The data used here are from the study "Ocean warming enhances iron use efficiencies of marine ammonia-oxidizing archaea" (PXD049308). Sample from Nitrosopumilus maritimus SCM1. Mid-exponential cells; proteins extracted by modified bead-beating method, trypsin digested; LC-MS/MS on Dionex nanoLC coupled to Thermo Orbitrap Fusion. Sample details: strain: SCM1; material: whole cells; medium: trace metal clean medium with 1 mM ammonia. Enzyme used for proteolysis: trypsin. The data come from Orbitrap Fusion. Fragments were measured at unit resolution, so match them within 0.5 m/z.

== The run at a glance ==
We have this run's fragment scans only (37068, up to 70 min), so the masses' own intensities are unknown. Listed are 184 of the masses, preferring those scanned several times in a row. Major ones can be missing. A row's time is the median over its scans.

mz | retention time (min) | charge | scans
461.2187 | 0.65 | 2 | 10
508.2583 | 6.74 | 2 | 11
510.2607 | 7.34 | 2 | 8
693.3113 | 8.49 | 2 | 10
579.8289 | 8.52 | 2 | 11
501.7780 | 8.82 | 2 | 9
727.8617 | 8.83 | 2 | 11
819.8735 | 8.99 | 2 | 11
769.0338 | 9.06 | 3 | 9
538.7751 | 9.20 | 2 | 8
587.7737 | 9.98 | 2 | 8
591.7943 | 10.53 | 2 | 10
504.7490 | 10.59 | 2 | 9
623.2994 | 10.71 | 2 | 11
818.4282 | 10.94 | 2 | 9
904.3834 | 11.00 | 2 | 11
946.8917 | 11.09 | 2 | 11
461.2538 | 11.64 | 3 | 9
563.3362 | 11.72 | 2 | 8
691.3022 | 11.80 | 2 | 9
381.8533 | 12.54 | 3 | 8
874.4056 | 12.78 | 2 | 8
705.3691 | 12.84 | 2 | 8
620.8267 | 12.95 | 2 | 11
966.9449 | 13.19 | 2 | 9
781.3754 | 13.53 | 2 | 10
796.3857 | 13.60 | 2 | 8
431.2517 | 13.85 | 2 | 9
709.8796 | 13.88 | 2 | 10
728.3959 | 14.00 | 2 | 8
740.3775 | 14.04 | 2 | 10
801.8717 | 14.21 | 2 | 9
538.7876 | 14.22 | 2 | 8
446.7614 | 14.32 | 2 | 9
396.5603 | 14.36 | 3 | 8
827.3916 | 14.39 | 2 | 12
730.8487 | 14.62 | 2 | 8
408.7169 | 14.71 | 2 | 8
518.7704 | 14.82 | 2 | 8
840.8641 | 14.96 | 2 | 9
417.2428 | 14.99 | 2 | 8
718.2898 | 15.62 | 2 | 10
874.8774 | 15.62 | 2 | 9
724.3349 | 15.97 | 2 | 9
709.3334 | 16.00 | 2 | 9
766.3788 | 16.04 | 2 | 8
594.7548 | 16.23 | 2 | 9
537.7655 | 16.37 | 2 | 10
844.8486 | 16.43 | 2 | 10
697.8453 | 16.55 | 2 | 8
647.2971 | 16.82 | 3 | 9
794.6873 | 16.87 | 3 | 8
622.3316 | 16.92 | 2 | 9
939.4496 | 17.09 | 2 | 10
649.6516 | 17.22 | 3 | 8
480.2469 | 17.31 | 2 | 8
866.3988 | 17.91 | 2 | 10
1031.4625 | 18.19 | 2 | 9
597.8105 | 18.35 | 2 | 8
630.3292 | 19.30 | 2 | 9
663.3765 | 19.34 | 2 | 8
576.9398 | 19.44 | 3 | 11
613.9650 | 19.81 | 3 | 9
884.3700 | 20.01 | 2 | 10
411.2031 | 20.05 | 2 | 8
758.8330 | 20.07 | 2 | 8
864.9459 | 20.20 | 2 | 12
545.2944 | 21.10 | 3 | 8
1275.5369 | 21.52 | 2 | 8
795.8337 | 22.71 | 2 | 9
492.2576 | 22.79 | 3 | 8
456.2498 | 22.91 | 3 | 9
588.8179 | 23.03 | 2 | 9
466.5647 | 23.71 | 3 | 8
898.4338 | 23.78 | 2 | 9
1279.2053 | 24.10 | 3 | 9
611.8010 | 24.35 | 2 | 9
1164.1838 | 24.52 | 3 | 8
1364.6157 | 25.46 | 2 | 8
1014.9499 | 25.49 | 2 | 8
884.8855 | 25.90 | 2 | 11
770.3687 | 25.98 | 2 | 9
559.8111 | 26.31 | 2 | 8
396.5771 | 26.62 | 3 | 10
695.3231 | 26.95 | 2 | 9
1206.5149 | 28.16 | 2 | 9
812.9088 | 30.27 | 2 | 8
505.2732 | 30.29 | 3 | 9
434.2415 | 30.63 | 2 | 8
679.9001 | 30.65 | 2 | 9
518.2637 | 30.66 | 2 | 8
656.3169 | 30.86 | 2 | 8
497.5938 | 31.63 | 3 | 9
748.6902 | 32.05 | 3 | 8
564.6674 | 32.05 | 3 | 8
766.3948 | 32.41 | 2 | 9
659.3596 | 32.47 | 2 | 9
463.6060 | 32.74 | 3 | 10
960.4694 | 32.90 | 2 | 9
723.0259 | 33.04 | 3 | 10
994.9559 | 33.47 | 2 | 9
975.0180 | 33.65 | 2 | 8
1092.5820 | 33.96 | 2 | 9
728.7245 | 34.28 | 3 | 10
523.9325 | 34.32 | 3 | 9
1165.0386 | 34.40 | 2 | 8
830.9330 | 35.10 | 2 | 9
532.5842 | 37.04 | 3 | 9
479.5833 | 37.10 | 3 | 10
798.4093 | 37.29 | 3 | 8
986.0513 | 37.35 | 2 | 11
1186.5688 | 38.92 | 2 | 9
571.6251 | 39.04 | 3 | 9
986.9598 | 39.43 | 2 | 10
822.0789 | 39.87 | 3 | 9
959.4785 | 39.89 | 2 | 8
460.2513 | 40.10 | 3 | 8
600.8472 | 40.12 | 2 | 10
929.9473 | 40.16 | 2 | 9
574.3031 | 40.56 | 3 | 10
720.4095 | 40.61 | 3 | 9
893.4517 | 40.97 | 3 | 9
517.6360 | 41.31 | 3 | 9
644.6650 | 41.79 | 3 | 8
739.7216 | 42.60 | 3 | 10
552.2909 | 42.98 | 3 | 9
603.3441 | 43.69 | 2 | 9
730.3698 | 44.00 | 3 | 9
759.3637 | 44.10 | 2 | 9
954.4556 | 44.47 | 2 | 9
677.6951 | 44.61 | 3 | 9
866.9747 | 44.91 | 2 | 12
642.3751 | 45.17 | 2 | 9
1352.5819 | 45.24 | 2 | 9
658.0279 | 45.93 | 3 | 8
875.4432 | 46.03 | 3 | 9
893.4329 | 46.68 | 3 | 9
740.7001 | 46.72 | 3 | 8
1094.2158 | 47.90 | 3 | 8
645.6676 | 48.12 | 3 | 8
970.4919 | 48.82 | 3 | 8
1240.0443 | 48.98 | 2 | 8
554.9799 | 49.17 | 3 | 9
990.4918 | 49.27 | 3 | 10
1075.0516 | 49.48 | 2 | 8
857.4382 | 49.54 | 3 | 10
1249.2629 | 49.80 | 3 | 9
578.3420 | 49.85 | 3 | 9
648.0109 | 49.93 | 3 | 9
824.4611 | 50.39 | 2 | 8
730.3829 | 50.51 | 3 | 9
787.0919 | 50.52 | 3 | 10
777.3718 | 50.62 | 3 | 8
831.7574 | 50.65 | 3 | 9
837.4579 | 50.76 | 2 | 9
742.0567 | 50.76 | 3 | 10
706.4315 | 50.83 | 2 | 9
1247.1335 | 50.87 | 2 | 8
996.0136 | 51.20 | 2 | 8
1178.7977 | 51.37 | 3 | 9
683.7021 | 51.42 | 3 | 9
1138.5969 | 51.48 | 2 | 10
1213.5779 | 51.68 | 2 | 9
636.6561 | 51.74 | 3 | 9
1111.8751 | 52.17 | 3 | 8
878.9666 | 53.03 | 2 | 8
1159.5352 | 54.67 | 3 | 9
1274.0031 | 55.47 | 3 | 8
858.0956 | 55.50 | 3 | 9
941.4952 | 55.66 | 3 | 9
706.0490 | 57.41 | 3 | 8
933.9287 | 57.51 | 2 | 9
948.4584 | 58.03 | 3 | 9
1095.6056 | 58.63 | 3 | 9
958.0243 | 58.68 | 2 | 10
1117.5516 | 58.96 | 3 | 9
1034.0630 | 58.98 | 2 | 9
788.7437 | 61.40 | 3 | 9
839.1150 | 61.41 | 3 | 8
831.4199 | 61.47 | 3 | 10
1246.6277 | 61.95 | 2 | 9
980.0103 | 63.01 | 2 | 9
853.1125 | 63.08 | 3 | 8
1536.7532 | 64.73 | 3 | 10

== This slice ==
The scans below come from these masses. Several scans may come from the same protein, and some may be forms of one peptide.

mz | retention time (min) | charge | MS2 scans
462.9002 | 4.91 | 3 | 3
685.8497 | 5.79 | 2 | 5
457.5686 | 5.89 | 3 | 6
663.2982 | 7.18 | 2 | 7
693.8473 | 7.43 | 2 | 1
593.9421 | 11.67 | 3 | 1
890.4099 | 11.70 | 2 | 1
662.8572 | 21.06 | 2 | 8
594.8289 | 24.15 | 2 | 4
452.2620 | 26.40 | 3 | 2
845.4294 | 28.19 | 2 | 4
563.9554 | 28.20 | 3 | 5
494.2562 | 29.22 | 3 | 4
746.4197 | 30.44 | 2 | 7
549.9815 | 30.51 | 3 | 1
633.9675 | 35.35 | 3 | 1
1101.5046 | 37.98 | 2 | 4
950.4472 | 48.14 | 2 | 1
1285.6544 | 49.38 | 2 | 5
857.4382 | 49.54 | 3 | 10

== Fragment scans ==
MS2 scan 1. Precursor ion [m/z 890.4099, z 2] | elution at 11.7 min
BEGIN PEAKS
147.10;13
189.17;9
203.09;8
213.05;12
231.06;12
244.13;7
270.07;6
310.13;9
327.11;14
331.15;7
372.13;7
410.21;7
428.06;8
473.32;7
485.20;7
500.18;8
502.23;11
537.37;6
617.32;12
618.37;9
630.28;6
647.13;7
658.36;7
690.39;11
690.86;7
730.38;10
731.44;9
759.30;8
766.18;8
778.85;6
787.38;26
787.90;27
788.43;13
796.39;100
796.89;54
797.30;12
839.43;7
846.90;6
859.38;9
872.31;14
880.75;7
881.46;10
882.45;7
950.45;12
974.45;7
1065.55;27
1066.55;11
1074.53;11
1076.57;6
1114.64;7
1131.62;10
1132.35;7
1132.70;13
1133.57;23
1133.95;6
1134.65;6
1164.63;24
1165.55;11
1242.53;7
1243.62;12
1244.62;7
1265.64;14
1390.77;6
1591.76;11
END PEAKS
Fragment matches: 147.10 y1 +K | 310.13 y2 +Y | 473.32 y3 +Y | 658.36 y5 +GK | 787.38 y6 +E | 950.45 y7 +Y | 1065.55 y8 +D | 1164.63 y9 +V | 1265.64 y10 +T | 690.39 y11++ +N | 1591.76 y13 +PD | 796.39 y13++ | 846.90 y14++ +T | 189.17 b2 +ST | 881.46 precursor-H2O++ | 1066.55 y8 M+1 | 1165.55 y9 M+1
Assignment: STPDNTVDYEGKYYK, very strong, 99%
From: Luciferase family protein (Nmar_1109, A9A4M7)

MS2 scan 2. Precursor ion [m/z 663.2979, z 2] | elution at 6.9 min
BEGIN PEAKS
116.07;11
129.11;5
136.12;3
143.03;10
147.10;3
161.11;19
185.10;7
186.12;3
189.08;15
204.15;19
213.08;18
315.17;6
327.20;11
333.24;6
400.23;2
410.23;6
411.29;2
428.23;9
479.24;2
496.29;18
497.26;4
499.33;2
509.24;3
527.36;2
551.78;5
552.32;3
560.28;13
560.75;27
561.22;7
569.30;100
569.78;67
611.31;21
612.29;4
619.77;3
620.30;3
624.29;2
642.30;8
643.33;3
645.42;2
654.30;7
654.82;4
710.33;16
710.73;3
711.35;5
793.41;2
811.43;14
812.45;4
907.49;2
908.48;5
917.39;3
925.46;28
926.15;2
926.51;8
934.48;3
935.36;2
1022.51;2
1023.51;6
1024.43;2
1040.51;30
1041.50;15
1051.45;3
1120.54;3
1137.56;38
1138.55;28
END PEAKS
Relative to scan 1, the neutral mass is about 454.22 Da lighter. Recurring here: that scan's b2 and y1. Shifted by that mass: scan 1's y5 to 204.15 (y2 here), y6 to 333.24 (y3 here), y7 to 496.29 (y4 here), y8 to 611.31 (y5 here), y9 to 710.33 (y6 here).
Fragment matches: 147.10 y1 +K | 204.15 y2 +G | 333.24 y3 +E | 496.29 y4 +Y | 611.31 y5 +D | 710.33 y6 +V | 811.43 y7 +T | 925.46 y8 +N | 1040.51 y9 +D | 1137.56 y10 +P | 569.30 y10++ | 619.77 y11++ +T | 189.08 b2 +ST | 129.11 y1-H2O | 315.17 y3-H2O | 479.24 y4-NH3 | 793.41 y7-H2O | 907.49 y8-H2O | 908.48 y8-NH3 | 1022.51 y9-H2O | 1023.51 y9-NH3 | 1120.54 y10-NH3 | 560.28 y10-H2O++ | 161.11 a2 | 654.30 precursor-H2O++ | 136.12 Imm-Y | 612.29 y5 M+1 | 1024.43 y9-NH3 M+1 | 1041.50 y9 M+1 | 1138.55 y10 M+1
Assignment: STPDNTVDYEGK, very strong, 99%
From: Luciferase family protein (Nmar_1109, A9A4M7)

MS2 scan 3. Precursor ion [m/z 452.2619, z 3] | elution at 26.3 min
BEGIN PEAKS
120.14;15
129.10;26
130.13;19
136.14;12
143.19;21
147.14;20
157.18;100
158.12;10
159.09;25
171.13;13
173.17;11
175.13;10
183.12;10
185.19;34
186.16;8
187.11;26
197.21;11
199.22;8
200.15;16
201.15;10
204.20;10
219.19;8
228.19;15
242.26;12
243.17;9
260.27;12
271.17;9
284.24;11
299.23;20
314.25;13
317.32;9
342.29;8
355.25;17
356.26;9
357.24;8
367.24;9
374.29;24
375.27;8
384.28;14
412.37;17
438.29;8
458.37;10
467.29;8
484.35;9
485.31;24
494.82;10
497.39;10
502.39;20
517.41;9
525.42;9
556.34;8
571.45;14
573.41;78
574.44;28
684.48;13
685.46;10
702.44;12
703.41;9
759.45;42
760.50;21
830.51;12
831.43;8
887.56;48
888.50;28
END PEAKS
Fragment matches: 147.14 y1 +K | 260.27 y2 +L | 374.29 y3 +N | 502.39 y4 +Q | 573.41 y5 +A | 702.44 y6 +E | 759.45 y7 +G | 830.51 y8 +A | 887.56 y9 +G | 185.19 b2 +AI | 355.25 b4 +LG | 525.42 b6 +IG | 242.26 y2-H2O | 484.35 y4-H2O | 485.31 y4-NH3 | 556.34 y5-NH3 | 157.18 a2 | 497.39 a6 | 375.27 y3 M+1 | 574.44 y5 M+1 | 760.50 y7 M+1 | 831.43 y8 M+1 | 888.50 y9 M+1
Assignment: AILGIGAGEAQNLK, very strong, 99%
From: Luciferase family protein (Nmar_1109, A9A4M7)

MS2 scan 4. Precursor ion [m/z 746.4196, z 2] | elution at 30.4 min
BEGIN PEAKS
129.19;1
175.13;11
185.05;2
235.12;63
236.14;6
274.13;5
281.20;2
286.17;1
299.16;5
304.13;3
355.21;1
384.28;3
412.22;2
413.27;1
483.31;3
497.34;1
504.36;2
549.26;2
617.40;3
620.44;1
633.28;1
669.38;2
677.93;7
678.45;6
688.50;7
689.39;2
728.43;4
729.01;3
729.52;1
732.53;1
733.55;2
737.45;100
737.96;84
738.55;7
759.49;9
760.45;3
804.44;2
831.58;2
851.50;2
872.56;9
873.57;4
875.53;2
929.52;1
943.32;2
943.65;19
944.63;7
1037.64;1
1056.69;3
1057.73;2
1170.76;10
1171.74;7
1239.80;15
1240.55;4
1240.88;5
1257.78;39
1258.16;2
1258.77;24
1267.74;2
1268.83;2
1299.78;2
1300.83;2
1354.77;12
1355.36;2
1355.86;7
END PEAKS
Fragment matches: 175.13 y1 +R | 504.36 y4 +TLD | 617.40 y5 +I | 688.50 y6 +A | 759.49 y7 +A | 872.56 y8 +L | 943.65 y9 +A | 1056.69 y10 +I | 1170.76 y11 +N | 1257.78 y12 +S | 1354.77 y13 +P | 677.93 y13++ | 235.12 b2 +HP | 733.55 b7 | 804.44 b8 +A | 875.53 b9 +A | 1239.80 y12-H2O | 304.13 b3-H2O | 1299.78 b13-H2O | 1300.83 b13-NH3 | 737.45 precursor-H2O++ | 689.39 y6 M+1 | 760.45 y7 M+1 | 873.57 y8 M+1 | 944.63 y9 M+1 | 1057.73 y10 M+1 | 1171.74 y11 M+1
Assignment: HPSNIALAAITLDR, very strong, 99%
From: Luciferase family protein (Nmar_1109, A9A4M7)

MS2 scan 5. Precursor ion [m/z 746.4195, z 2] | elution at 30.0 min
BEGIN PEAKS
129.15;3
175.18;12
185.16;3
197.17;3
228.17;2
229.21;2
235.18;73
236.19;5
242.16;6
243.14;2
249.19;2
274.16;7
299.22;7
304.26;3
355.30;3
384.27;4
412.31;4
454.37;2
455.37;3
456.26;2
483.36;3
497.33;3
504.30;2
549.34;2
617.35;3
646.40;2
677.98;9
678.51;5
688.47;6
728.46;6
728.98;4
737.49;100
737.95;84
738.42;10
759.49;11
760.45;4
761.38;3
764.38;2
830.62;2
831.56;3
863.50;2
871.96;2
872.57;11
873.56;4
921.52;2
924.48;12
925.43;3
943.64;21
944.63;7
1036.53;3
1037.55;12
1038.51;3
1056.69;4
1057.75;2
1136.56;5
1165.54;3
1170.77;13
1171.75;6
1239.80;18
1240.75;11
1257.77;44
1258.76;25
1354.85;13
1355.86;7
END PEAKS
The same precursor as scan 4 and at about the same time. Recurring here: that scan's y7, y8, y9, y10, y11, y12, y13 and y13++.
Fragment matches: 175.18 y1 +R | 504.30 y4 +TLD | 617.35 y5 +I | 688.47 y6 +A | 759.49 y7 +A | 872.57 y8 +L | 943.64 y9 +A | 1056.69 y10 +I | 1170.77 y11 +N | 1257.77 y12 +S | 1354.85 y13 +P | 677.98 y13++ | 235.18 b2 +HP | 549.34 b5 +SNI | 1239.80 y12-H2O | 304.26 b3-H2O | 737.49 precursor-H2O++ | 760.45 y7 M+1 | 873.56 y8 M+1 | 944.63 y9 M+1 | 1057.75 y10 M+1 | 1171.75 y11 M+1 | 1258.76 y12 M+1 | 1355.86 y13 M+1
Assignment: HPSNIALAAITLDR, very strong, 99%
From: Luciferase family protein (Nmar_1109, A9A4M7)

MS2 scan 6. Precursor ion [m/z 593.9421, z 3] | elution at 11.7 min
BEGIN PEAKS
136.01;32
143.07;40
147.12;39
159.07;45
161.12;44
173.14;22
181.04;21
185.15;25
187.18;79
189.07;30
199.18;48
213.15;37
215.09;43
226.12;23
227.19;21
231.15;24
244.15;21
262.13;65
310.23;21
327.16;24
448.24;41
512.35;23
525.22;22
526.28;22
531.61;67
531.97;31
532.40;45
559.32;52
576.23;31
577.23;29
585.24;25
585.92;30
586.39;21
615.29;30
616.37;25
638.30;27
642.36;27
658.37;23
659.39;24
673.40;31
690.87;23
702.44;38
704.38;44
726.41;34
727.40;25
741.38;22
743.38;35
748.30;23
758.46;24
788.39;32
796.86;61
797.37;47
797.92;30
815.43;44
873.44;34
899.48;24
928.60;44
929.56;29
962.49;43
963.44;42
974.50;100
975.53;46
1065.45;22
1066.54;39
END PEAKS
Same neutral mass as scan 1, in a different charge state and at about the same time. Shared peaks include scan 1's b2, y1, y2, y5, y8 and y13++.
Fragment matches: 147.12 y1 +K | 310.23 y2 +Y | 658.37 y5 +GKY | 1065.45 y8 +DYE | 748.30 y12++ | 796.86 y13++ +P | 531.61 y13+++ | 189.07 b2 +ST | 161.12 a2 | 136.01 Imm-Y
Assignment: STPDNTVDYEGKYYK, very strong, 99%
From: Luciferase family protein (Nmar_1109, A9A4M7)

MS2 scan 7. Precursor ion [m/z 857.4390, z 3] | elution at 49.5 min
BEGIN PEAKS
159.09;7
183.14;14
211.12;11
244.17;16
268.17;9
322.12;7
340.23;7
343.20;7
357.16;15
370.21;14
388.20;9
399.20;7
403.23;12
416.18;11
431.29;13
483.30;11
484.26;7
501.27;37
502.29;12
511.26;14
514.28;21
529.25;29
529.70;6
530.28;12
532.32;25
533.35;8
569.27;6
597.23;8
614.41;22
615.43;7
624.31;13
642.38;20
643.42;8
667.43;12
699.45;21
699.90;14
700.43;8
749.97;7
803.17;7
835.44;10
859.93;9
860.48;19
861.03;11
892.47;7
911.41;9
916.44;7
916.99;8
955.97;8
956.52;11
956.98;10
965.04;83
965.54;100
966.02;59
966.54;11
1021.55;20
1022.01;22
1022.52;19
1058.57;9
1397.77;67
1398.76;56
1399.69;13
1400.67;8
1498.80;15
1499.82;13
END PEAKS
Fragment matches: 388.20 y3 +QIK | 667.43 y6 +HAA | 911.41 y8 +ED | 1058.57 y9 +F | 529.70 y9++ | 1397.77 y12 +PEL | 699.45 y12++ | 1498.80 y13 +T | 749.97 y13++ | 859.93 y15++ +GY | 916.44 y16++ +I | 965.04 y17++ +P | 1022.01 y18++ +L | 343.20 b4 | 529.25 b5 +W | 642.38 b6 +L | 268.17 b3-H2O | 511.26 b5-H2O | 624.31 b6-H2O | 892.47 b9-NH3 | 501.27 a5 | 614.41 a6 | 370.21 y3-H2O or b7++ | 159.09 Imm-W | 643.42 b6 M+1 | 1398.76 y12 M+1 | 1499.82 y13 M+1
Assignment: LGDGWLPIGYTPELFEDHAAQIK, very strong, 99%
From: Luciferase family protein (Nmar_1109, A9A4M7)

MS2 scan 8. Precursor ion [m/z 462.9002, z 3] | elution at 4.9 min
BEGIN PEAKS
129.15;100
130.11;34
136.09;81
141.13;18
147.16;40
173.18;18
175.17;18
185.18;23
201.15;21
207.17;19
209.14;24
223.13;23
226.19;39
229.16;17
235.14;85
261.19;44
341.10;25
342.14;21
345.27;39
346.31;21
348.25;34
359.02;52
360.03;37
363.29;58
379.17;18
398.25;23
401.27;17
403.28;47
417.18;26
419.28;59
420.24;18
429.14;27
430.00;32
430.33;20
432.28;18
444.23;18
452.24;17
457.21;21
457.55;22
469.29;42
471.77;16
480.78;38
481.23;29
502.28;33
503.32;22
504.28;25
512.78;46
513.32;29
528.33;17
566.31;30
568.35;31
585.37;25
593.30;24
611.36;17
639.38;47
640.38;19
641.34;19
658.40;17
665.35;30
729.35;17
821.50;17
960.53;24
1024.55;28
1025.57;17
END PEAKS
Fragment matches: 147.16 y1 +K | 261.19 y3 +GG | 348.25 y4 +S | 419.28 y5 +A | 566.31 y6 +M(+15.99) | 729.35 y7 +Y | 1024.55 y10 +PPT | 512.78 y10++ | 226.19 b2 +KP | 363.29 b3 +H | 658.40 b6 +PPT | 821.50 b7 +Y | 129.15 y1-H2O | 401.27 y5-H2O | 209.14 b2-NH3 | 345.27 b3-H2O | 432.28 a4 | 457.21 precursor-H2O+++ | 136.09 Imm-Y | 420.24 y5 M+1 | 1025.57 y10 M+1
Assignment: KPHPPTYM(+15.99)ASGGK, very strong, 99%
From: Luciferase family protein (Nmar_1109, A9A4M7)

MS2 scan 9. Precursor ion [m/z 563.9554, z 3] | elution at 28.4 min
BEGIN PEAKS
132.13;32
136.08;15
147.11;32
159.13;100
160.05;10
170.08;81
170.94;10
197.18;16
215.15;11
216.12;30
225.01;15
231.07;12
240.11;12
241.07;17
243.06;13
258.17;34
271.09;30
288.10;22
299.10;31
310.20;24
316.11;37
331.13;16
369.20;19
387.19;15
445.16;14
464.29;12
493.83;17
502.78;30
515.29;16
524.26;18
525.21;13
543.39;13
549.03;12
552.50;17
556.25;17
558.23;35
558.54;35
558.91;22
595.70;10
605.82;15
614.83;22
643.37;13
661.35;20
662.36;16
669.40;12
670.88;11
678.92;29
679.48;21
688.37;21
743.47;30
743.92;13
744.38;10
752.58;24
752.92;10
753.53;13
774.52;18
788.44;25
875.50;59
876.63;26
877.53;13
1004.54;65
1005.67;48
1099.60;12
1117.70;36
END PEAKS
Fragment matches: 147.11 y1 +K | 310.20 y2 +Y | 524.26 y4 +TL | 661.35 y5 +H | 774.52 y6 +I | 875.50 y7 +T | 1004.54 y8 +E | 502.78 y8++ | 1117.70 y9 +I | 752.58 y12++ +EEQ | 316.11 b2 +WE | 445.16 b3 +E | 515.29 b8++ | 643.37 y5-H2O | 1099.60 y9-H2O | 556.25 b4-NH3 | 288.10 a2 | 558.23 precursor-H2O+++ | 136.08 Imm-Y | 159.13 Imm-W | 876.63 y7 M+1 | 1005.67 y8 M+1
Assignment: WEEQIETIHTLYK, very strong, 99%
From: Luciferase family protein (Nmar_1109, A9A4M7)

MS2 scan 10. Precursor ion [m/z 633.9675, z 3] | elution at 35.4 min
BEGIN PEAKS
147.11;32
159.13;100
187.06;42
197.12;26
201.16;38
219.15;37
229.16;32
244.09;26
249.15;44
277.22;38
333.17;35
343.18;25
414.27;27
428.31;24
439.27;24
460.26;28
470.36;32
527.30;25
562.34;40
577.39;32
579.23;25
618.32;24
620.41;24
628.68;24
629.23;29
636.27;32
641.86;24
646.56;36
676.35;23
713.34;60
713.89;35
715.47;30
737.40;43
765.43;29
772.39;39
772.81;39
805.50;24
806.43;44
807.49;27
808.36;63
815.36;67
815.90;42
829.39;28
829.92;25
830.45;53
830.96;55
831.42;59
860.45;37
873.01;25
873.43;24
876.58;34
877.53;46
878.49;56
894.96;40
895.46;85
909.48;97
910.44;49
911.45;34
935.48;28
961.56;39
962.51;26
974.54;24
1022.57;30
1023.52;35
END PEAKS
Fragment matches: 147.11 y1 +K | 333.17 y3 +AD | 577.39 y5 +ML | 737.40 y6 +C(+57.02) | 808.36 y7 +A | 909.48 y8 +T | 1022.57 y9 +L | 765.43 b7 | 878.49 b8 +I | 877.53 b16++ | 244.09 y2-H2O | 428.31 y4-H2O | 910.44 y8 M+1
Assignment: AGYTEDQILTAC(+57.02)MLADK, very strong, 99%
From: Luciferase family protein (Nmar_1109, A9A4M7)

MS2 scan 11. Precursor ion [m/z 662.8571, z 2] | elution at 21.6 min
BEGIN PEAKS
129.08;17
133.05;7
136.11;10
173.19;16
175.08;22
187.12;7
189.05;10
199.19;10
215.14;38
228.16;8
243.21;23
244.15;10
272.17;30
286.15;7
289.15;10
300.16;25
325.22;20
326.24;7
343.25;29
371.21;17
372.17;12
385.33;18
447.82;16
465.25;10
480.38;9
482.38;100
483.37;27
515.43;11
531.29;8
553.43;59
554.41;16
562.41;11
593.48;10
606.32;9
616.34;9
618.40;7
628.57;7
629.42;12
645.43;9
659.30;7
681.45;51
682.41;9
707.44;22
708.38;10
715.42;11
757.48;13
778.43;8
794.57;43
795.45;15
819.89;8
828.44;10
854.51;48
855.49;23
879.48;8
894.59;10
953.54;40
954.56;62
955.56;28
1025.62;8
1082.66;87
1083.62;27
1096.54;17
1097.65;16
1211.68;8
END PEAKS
Fragment matches: 175.08 y1 +R | 385.33 y3 +PI | 482.38 y4 +P | 553.43 y5 +A | 681.45 y6 +Q | 794.57 y7 +L | 954.56 y8 +C(+57.02) | 1025.62 y9 +A | 1082.66 y10 +G | 1211.68 y11 +E | 606.32 y11++ | 243.21 b2 +LE | 300.16 b3 +G | 371.21 b4 +A | 531.29 b5 +C(+57.02) | 465.25 y4-NH3 | 215.14 a2 | 272.17 a3 | 343.25 a4 | 616.34 a6 | 483.37 y4 M+1 | 554.41 y5 M+1 | 682.41 y6 M+1 | 795.45 y7 M+1 | 955.56 y8 M+1 | 1083.62 y10 M+1
Assignment: LEGAC(+57.02)LQAPPIR, very strong, 99%
From: Luciferase family protein (Nmar_1109, A9A4M7)

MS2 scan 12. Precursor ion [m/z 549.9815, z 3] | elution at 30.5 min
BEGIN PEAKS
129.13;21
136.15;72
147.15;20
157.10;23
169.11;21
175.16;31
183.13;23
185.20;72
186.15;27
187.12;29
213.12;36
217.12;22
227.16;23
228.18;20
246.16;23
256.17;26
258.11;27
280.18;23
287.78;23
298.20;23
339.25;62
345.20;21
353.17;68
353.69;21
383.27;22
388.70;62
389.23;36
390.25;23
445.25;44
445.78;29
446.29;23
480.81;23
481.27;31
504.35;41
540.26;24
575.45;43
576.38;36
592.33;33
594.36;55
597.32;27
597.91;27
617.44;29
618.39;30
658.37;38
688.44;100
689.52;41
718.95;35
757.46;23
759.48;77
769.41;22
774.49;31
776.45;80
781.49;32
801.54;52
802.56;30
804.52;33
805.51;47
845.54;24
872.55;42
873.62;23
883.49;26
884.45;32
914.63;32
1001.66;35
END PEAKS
Compared with scan 4, this peptide measures about 156.10 Da heavier. The peaks in common include scan 4's y1, y4, y5, y6, y7 and y8.
Fragment matches: 175.16 y1 +R | 504.35 y4 +TLD | 617.44 y5 +I | 688.44 y6 +A | 759.48 y7 +A | 872.55 y8 +L | 592.33 b5 | 353.17 b6++ +I | 776.45 b7 +A | 388.70 b7++ | 445.25 b8++ +L | 481.27 b9++ +A | 157.10 y1-H2O | 129.13 a1 | 689.52 y6 M+1 | 873.62 y8 M+1
Assignment: RHPSNIALAAITLDR, very strong, 99%
From: Luciferase family protein (Nmar_1109, A9A4M7)

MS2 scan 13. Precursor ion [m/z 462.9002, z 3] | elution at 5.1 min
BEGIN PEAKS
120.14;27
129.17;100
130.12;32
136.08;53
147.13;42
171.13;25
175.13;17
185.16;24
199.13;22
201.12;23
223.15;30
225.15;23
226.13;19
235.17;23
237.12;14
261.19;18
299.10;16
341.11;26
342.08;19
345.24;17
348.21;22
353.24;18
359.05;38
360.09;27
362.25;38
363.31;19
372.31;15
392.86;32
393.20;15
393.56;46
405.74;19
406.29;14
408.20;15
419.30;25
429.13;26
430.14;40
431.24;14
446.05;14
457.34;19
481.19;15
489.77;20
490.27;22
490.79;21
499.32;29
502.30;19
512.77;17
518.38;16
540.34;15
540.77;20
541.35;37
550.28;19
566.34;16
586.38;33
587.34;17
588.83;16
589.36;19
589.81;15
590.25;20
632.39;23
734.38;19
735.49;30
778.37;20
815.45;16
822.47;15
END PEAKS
The same precursor as scan 8 and at about the same time. Recurring here: scan 8's y1, y3, y4, y5, y6 and y10++.
Fragment matches: 147.13 y1 +K | 261.19 y3 +GG | 348.21 y4 +S | 419.30 y5 +A | 566.34 y6 +M(+15.99) | 512.77 y10++ | 129.17 y1-H2O | 345.24 b3-H2O | 540.34 b5-NH3 | 136.08 Imm-Y
Assignment: KPHPPTYM(+15.99)ASGGK, very strong, 99%
From: Luciferase family protein (Nmar_1109, A9A4M7)

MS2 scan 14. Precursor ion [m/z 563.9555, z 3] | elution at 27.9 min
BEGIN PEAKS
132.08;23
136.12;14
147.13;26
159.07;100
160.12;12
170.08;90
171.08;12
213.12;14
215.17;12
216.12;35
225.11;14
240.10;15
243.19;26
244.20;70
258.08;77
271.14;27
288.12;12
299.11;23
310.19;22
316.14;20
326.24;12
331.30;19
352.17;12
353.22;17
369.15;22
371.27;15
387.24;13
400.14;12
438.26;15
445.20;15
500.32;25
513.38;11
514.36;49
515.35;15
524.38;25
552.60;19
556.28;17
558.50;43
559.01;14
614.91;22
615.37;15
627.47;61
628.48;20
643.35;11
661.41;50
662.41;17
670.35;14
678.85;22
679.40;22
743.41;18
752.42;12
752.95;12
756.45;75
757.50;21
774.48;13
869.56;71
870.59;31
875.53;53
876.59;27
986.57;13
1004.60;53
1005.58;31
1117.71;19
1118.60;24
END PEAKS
Same precursor as scan 9 and at about the same time. The peaks in common include that scan's y2, y4, y5, y6, y7, y8, y9 and y12++.
Fragment matches: 147.13 y1 +K | 310.19 y2 +Y | 524.38 y4 +TL | 661.41 y5 +H | 331.30 y5++ | 774.48 y6 +I | 875.53 y7 +T | 438.26 y7++ | 1004.60 y8 +E | 1117.71 y9 +I | 752.42 y12++ +EEQ | 316.14 b2 +WE | 445.20 b3 +E | 643.35 y5-H2O | 986.57 y8-H2O | 556.28 b4-NH3 | 288.12 a2 | 136.12 Imm-Y | 159.07 Imm-W | 662.41 y5 M+1 | 876.59 y7 M+1 | 1005.58 y8 M+1
Assignment: WEEQIETIHTLYK, very strong, 99%
From: Luciferase family protein (Nmar_1109, A9A4M7)

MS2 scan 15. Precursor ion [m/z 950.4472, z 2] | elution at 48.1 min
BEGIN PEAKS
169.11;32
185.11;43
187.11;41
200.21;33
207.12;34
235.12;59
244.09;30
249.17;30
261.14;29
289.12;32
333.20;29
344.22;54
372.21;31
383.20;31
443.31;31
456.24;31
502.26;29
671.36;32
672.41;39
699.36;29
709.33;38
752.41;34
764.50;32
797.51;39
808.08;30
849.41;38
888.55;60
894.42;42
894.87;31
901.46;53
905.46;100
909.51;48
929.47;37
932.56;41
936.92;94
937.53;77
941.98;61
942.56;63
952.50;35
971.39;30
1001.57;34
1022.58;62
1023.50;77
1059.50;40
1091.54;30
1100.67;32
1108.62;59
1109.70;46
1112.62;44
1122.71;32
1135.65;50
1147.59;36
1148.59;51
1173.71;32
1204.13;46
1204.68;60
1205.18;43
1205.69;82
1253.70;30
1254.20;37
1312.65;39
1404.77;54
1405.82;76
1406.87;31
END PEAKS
The same neutral mass as scan 10, in a different charge state, but 13 min later. Shared peaks include scan 10's y3, y8 and y9.
Fragment matches: 333.20 y3 +ADK | 909.51 y8 | 1022.58 y9 +L | 1135.65 y10 +I
Assignment: AGYTEDQILTAC(+57.02)MLADK, strong, 90%
From: Luciferase family protein (Nmar_1109, A9A4M7)

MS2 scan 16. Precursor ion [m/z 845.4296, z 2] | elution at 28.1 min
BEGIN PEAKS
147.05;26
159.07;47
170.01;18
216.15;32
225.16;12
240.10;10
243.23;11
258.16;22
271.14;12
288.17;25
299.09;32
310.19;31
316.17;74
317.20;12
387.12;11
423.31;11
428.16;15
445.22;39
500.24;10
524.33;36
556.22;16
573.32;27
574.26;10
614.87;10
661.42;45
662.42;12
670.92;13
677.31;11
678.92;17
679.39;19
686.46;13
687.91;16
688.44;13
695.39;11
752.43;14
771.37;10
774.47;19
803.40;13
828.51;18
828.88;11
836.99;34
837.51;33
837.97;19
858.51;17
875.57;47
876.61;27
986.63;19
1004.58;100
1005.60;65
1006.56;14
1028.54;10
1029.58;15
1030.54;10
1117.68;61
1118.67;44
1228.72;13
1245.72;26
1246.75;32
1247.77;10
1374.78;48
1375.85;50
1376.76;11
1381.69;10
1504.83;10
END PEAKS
Same neutral mass as scan 14, at another charge and at about the same time. Shared peaks include scan 14's y2, y4, y5, y6, y7, y8, y9 and y12++.
Fragment matches: 147.05 y1 +K | 310.19 y2 +Y | 423.31 y3 +L | 524.33 y4 +T | 661.42 y5 +H | 774.47 y6 +I | 875.57 y7 +T | 1004.58 y8 +E | 1117.68 y9 +I | 1245.72 y10 +Q | 1374.78 y11 +E | 687.91 y11++ | 752.43 y12++ +E | 316.17 b2 +WE | 445.22 b3 +E | 573.32 b4 +Q | 686.46 b5 +I | 1029.58 b8 +ETI | 858.51 y7-NH3 | 986.63 y8-H2O | 1228.72 y10-NH3 | 678.92 y11-H2O++ | 428.16 b3-NH3 | 556.22 b4-NH3 | 288.17 a2 | 574.26 b4 M+1 | 662.42 y5 M+1 | 876.61 y7 M+1 | 1005.60 y8 M+1 | 1030.54 b8 M+1 | 1118.67 y9 M+1 | 1375.85 y11 M+1
Assignment: WEEQIETIHTLYK, very strong, 99%
From: Luciferase family protein (Nmar_1109, A9A4M7)

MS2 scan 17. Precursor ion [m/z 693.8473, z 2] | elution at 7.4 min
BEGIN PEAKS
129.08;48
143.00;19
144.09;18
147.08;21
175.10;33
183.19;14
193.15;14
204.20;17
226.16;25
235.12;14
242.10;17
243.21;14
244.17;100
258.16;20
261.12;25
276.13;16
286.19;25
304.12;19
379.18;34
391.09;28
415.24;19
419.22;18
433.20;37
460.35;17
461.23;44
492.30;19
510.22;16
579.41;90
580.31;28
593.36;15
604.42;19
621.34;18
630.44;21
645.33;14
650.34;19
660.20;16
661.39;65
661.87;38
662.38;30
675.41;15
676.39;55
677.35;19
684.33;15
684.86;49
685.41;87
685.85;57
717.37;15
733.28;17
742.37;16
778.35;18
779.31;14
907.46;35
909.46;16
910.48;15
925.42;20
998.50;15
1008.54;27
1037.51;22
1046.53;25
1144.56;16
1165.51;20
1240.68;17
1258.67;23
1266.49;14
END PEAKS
Same neutral mass as scan 8, in a different charge state, but 3 min later. The peaks in common include scan 8's b2, y1, y3 and y5.
Fragment matches: 147.08 y1 +K | 204.20 y2 +G | 261.12 y3 +G | 419.22 y5 +AS | 1258.67 y12 | 226.16 b2 +KP | 460.35 b4 +HP | 1240.68 b12 | 129.08 y1-H2O | 909.46 y9-H2O | 1144.56 y11-NH3 | 1165.51 b11-H2O | 684.86 precursor-H2O++
Assignment: KPHPPTYM(+15.99)ASGGK, strong, 95%
From: Luciferase family protein (Nmar_1109, A9A4M7)

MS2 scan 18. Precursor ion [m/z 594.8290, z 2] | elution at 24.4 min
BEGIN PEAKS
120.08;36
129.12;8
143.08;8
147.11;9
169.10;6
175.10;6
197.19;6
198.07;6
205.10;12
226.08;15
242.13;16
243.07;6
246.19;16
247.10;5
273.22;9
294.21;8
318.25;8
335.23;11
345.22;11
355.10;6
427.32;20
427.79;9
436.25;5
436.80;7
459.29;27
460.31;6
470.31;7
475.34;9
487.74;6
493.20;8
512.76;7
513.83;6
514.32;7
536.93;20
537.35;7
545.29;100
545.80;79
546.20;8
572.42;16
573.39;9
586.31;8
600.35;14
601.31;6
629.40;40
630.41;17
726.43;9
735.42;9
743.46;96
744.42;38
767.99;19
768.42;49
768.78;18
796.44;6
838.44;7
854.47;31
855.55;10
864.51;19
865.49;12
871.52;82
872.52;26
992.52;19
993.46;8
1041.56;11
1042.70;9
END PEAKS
Fragment matches: 175.10 y1 +R | 246.19 y2 +A | 345.22 y3 +V | 459.29 y4 +N | 572.42 y5 +L | 629.40 y6 +G | 743.46 y7 +N | 871.52 y8 +Q | 436.25 y8++ | 1041.56 y10 +GI | 205.10 b2 +FG | 318.25 b3 +I | 726.43 y7-NH3 | 854.47 y8-NH3 | 600.35 b6-NH3 | 460.31 y4 M+1 | 601.31 b6-NH3 M+1 | 630.41 y6 M+1 | 744.42 y7 M+1 | 855.55 y8-NH3 M+1 | 872.52 y8 M+1
Assignment: FGIQNGLNVAR, very strong, 99%
From: Luciferase family protein (Nmar_1109, A9A4M7)

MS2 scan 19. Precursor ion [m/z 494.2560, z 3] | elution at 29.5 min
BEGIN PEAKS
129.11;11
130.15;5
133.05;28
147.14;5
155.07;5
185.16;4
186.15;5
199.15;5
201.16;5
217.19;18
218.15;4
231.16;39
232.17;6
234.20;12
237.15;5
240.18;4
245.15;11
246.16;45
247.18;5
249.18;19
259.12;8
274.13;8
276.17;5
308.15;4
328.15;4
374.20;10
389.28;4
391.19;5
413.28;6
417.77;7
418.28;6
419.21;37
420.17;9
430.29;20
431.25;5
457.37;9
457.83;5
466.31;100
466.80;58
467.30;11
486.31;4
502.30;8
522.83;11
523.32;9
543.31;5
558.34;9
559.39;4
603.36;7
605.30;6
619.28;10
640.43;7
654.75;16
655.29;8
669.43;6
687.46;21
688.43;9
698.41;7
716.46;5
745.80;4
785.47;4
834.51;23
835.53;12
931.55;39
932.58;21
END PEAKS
Fragment matches: 147.14 y1 +K | 234.20 y2 +S | 430.29 y4 +PV | 558.34 y5 +K | 687.46 y6 +E | 834.51 y7 +F | 417.77 y7++ | 931.55 y8 +P | 466.31 y8++ | 522.83 y9++ +I | 129.11 y1-H2O | 217.19 y2-NH3 | 413.28 y4-NH3 | 669.43 y6-H2O | 457.37 y8-H2O++ | 259.12 b2-H2O | 419.21 b3-H2O | 249.18 a2 | 619.28 a5 | 420.17 b3-H2O M+1 | 431.25 y4 M+1 | 559.39 y5 M+1 | 688.43 y6 M+1 | 835.53 y7 M+1 | 932.58 y8 M+1
Assignment: EFC(+57.02)IPFEKPVSK, very strong, 99%
From: Luciferase family protein (Nmar_1109, A9A4M7)

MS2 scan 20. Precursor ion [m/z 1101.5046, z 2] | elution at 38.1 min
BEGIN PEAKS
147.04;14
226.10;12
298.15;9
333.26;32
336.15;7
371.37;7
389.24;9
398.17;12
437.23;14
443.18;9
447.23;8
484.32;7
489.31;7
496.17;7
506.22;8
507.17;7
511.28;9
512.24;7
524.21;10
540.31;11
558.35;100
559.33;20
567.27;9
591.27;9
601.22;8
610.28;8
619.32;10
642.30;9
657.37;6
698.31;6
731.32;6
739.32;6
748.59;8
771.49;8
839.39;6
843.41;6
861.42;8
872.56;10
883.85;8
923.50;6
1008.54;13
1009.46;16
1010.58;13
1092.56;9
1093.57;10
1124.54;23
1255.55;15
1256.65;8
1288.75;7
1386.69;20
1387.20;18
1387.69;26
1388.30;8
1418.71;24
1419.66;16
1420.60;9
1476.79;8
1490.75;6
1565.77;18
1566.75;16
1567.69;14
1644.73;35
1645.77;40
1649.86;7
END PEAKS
Fragment matches: 147.04 y1 +K | 333.26 y2 +W | 558.35 y4 +PQ | 657.37 y5 +V | 771.49 y6 +N | 872.56 y7 +T | 1009.46 y8 +H | 1124.54 y9 +D | 1255.55 y10 +M | 1418.71 y11 +Y | 1565.77 y12 +F | 437.23 b4 | 524.21 b5 +S | 1644.73 b14 | 540.31 y4-H2O | 506.22 b5-H2O | 619.32 b6-H2O | 496.17 a5 | 1092.56 precursor-H2O++ | 559.33 y4 M+1 | 1010.58 y8 M+1 | 1256.65 y10 M+1 | 1419.66 y11 M+1 | 1566.75 y12 M+1 | 1645.77 b14 M+1
Assignment: TGYDSIFYMDHTNVPQWK, very strong, 99%
From: Luciferase family protein (Nmar_1109, A9A4M7)

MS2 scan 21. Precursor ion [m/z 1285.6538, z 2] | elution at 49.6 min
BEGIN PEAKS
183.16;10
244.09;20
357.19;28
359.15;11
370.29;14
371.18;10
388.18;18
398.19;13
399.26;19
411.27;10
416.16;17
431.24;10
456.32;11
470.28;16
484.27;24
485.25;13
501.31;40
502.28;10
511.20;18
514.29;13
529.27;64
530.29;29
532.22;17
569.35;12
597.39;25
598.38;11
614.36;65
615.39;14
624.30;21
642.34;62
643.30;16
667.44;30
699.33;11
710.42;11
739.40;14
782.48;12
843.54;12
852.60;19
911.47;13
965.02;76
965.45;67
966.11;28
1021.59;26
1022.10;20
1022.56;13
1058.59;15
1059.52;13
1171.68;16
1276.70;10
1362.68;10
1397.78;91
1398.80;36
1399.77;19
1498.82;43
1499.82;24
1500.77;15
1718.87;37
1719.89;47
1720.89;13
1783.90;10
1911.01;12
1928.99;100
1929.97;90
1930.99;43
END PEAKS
The same neutral mass as scan 7, at another charge and at about the same time. Recurring here: that scan's y6, y8, y9, y12, y12++, y13, y17++ and y18++.
Fragment matches: 388.18 y3 +QIK | 667.44 y6 +HAA | 782.48 y7 +D | 911.47 y8 +E | 1058.59 y9 +F | 1171.68 y10 +L | 1397.78 y12 +PE | 699.33 y12++ | 1498.82 y13 +T | 1718.87 y15 +GY | 1928.99 y17 +PI | 965.02 y17++ | 1021.59 y18++ +L | 529.27 b5 | 642.34 b6 +L | 739.40 b7 +P | 852.60 b8 +I | 1399.77 b13 | 370.29 y3-H2O | 1911.01 y17-H2O | 511.20 b5-H2O | 624.30 b6-H2O | 501.31 a5 | 614.36 a6 | 1276.70 precursor-H2O++ | 643.30 b6 M+1 | 1398.80 y12 M+1 | 1499.82 y13 M+1 | 1719.89 y15 M+1 | 1929.97 y17 M+1
Assignment: LGDGWLPIGYTPELFEDHAAQIK, very strong, 99%
From: Luciferase family protein (Nmar_1109, A9A4M7)

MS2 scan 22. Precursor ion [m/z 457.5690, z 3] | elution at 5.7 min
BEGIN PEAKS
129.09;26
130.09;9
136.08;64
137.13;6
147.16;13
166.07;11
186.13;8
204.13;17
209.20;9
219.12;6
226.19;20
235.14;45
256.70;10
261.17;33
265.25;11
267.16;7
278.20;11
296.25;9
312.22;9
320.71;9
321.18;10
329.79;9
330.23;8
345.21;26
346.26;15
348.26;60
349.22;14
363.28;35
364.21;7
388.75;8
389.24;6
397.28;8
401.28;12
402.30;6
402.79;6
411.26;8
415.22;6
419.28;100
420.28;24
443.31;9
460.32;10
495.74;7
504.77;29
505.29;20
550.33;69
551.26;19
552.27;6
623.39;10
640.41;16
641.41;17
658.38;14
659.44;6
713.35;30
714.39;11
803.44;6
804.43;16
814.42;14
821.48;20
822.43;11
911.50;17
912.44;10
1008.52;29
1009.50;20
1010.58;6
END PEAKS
Relative to scan 8, the neutral mass is about 15.99 Da lighter. The peaks in common include that scan's b2, b3, b6, b7, y1, y3, y4 and y5. Shifted by that mass, divided by the ion's charge: that scan's y6 to 550.33, y7 to 713.35, y10 to 1008.52, y10++ to 504.77.
Fragment matches: 147.16 y1 +K | 204.13 y2 +G | 261.17 y3 +G | 348.26 y4 +S | 419.28 y5 +A | 550.33 y6 +M | 713.35 y7 +Y | 814.42 y8 +T | 911.50 y9 +P | 1008.52 y10 +P | 504.77 y10++ | 415.22 y12+++ +PH | 226.19 b2 +KP | 363.28 b3 +H | 460.32 b4 +P | 658.38 b6 +PT | 329.79 b6++ | 821.48 b7 +Y | 411.26 b7++ | 186.13 y2-H2O | 401.28 y5-H2O | 495.74 y10-H2O++ | 209.20 b2-NH3 | 345.21 b3-H2O | 443.31 b4-NH3 | 640.41 b6-H2O | 320.71 b6-H2O++ | 803.44 b7-H2O | 136.08 Imm-Y | 364.21 b3 M+1 | 420.28 y5 M+1 | 551.26 y6 M+1 | 659.44 b6 M+1 | 714.39 y7 M+1 | 822.43 b7 M+1 | 912.44 y9 M+1 | 1009.50 y10 M+1
Assignment: KPHPPTYMASGGK, very strong, 99%
From: Luciferase family protein (Nmar_1109, A9A4M7)

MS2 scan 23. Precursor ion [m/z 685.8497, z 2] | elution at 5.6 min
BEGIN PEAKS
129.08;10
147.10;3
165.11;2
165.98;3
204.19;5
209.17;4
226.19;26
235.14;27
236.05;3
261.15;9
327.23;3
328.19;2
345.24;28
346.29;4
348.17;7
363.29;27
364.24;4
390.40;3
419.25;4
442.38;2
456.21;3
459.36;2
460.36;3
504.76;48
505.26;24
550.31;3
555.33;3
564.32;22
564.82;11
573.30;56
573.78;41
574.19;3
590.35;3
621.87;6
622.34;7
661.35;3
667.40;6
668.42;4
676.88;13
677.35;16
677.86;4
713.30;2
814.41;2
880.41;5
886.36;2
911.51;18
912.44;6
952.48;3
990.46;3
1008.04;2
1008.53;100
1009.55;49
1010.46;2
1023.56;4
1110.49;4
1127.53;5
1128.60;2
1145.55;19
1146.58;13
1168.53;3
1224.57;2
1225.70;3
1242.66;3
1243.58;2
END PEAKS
Same neutral mass as scan 22, in a different charge state and at about the same time. Recurring here: that scan's y4, y5, y6, y7, y8, y9, y10 and y10++.
Fragment matches: 147.10 y1 +K | 204.19 y2 +G | 261.15 y3 +G | 348.17 y4 +S | 419.25 y5 +A | 550.31 y6 +M | 713.30 y7 +Y | 814.41 y8 +T | 911.51 y9 +P | 456.21 y9++ | 1008.53 y10 +P | 504.76 y10++ | 1145.55 y11 +H | 573.30 y11++ | 1242.66 y12 +P | 621.87 y12++ | 226.19 b2 +KP | 363.29 b3 +H | 460.36 b4 +P | 952.48 b8 | 1023.56 b9 +A | 1110.49 b10 +S | 129.08 y1-H2O | 990.46 y10-H2O | 1127.53 y11-H2O | 564.32 y11-H2O++ | 209.17 b2-NH3 | 345.24 b3-H2O | 442.38 b4-H2O | 676.88 precursor-H2O++ | 364.24 b3 M+1 | 912.44 y9 M+1 | 1009.55 y10 M+1 | 1146.58 y11 M+1 | 1243.58 y12 M+1
Assignment: KPHPPTYMASGGK, very strong, 99%
From: Luciferase family protein (Nmar_1109, A9A4M7)

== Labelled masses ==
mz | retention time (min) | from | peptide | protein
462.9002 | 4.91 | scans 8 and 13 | KPHPPTYM(+15.99)ASGGK | Luciferase family protein (A9A4M7)
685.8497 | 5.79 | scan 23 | KPHPPTYMASGGK | Luciferase family protein (A9A4M7)
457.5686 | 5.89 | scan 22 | KPHPPTYMASGGK | Luciferase family protein (A9A4M7)
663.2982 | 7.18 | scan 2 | STPDNTVDYEGK | Luciferase family protein (A9A4M7)
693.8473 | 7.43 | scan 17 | KPHPPTYM(+15.99)ASGGK | Luciferase family protein (A9A4M7)
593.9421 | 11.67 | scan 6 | STPDNTVDYEGKYYK | Luciferase family protein (A9A4M7)
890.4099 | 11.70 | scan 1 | STPDNTVDYEGKYYK | Luciferase family protein (A9A4M7)
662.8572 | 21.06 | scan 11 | LEGAC(+57.02)LQAPPIR | Luciferase family protein (A9A4M7)
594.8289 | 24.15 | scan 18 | FGIQNGLNVAR | Luciferase family protein (A9A4M7)
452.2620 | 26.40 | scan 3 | AILGIGAGEAQNLK | Luciferase family protein (A9A4M7)
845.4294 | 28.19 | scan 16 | WEEQIETIHTLYK | Luciferase family protein (A9A4M7)
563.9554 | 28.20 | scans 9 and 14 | WEEQIETIHTLYK | Luciferase family protein (A9A4M7)
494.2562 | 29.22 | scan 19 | EFC(+57.02)IPFEKPVSK | Luciferase family protein (A9A4M7)
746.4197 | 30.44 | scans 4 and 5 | HPSNIALAAITLDR | Luciferase family protein (A9A4M7)
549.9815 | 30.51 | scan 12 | RHPSNIALAAITLDR | Luciferase family protein (A9A4M7)
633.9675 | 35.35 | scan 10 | AGYTEDQILTAC(+57.02)MLADK | Luciferase family protein (A9A4M7)
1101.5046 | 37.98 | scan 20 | TGYDSIFYMDHTNVPQWK | Luciferase family protein (A9A4M7)
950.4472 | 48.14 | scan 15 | AGYTEDQILTAC(+57.02)MLADK | Luciferase family protein (A9A4M7)
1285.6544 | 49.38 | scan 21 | LGDGWLPIGYTPELFEDHAAQIK | Luciferase family protein (A9A4M7)
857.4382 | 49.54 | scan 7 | LGDGWLPIGYTPELFEDHAAQIK | Luciferase family protein (A9A4M7)

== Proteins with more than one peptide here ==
- Scans 1, 2, 3, 4, 5, 6, 7, 8, 9, 10, 11, 12, 13, 14, 15, 16, 17, 18, 19, 20, 21, 22 and 23: 13 peptides of Luciferase family protein (Nmar_1109, A9A4M7). These scans cover residues 10-55, 88-102, 108-186 and 195-217 of its 368 residues.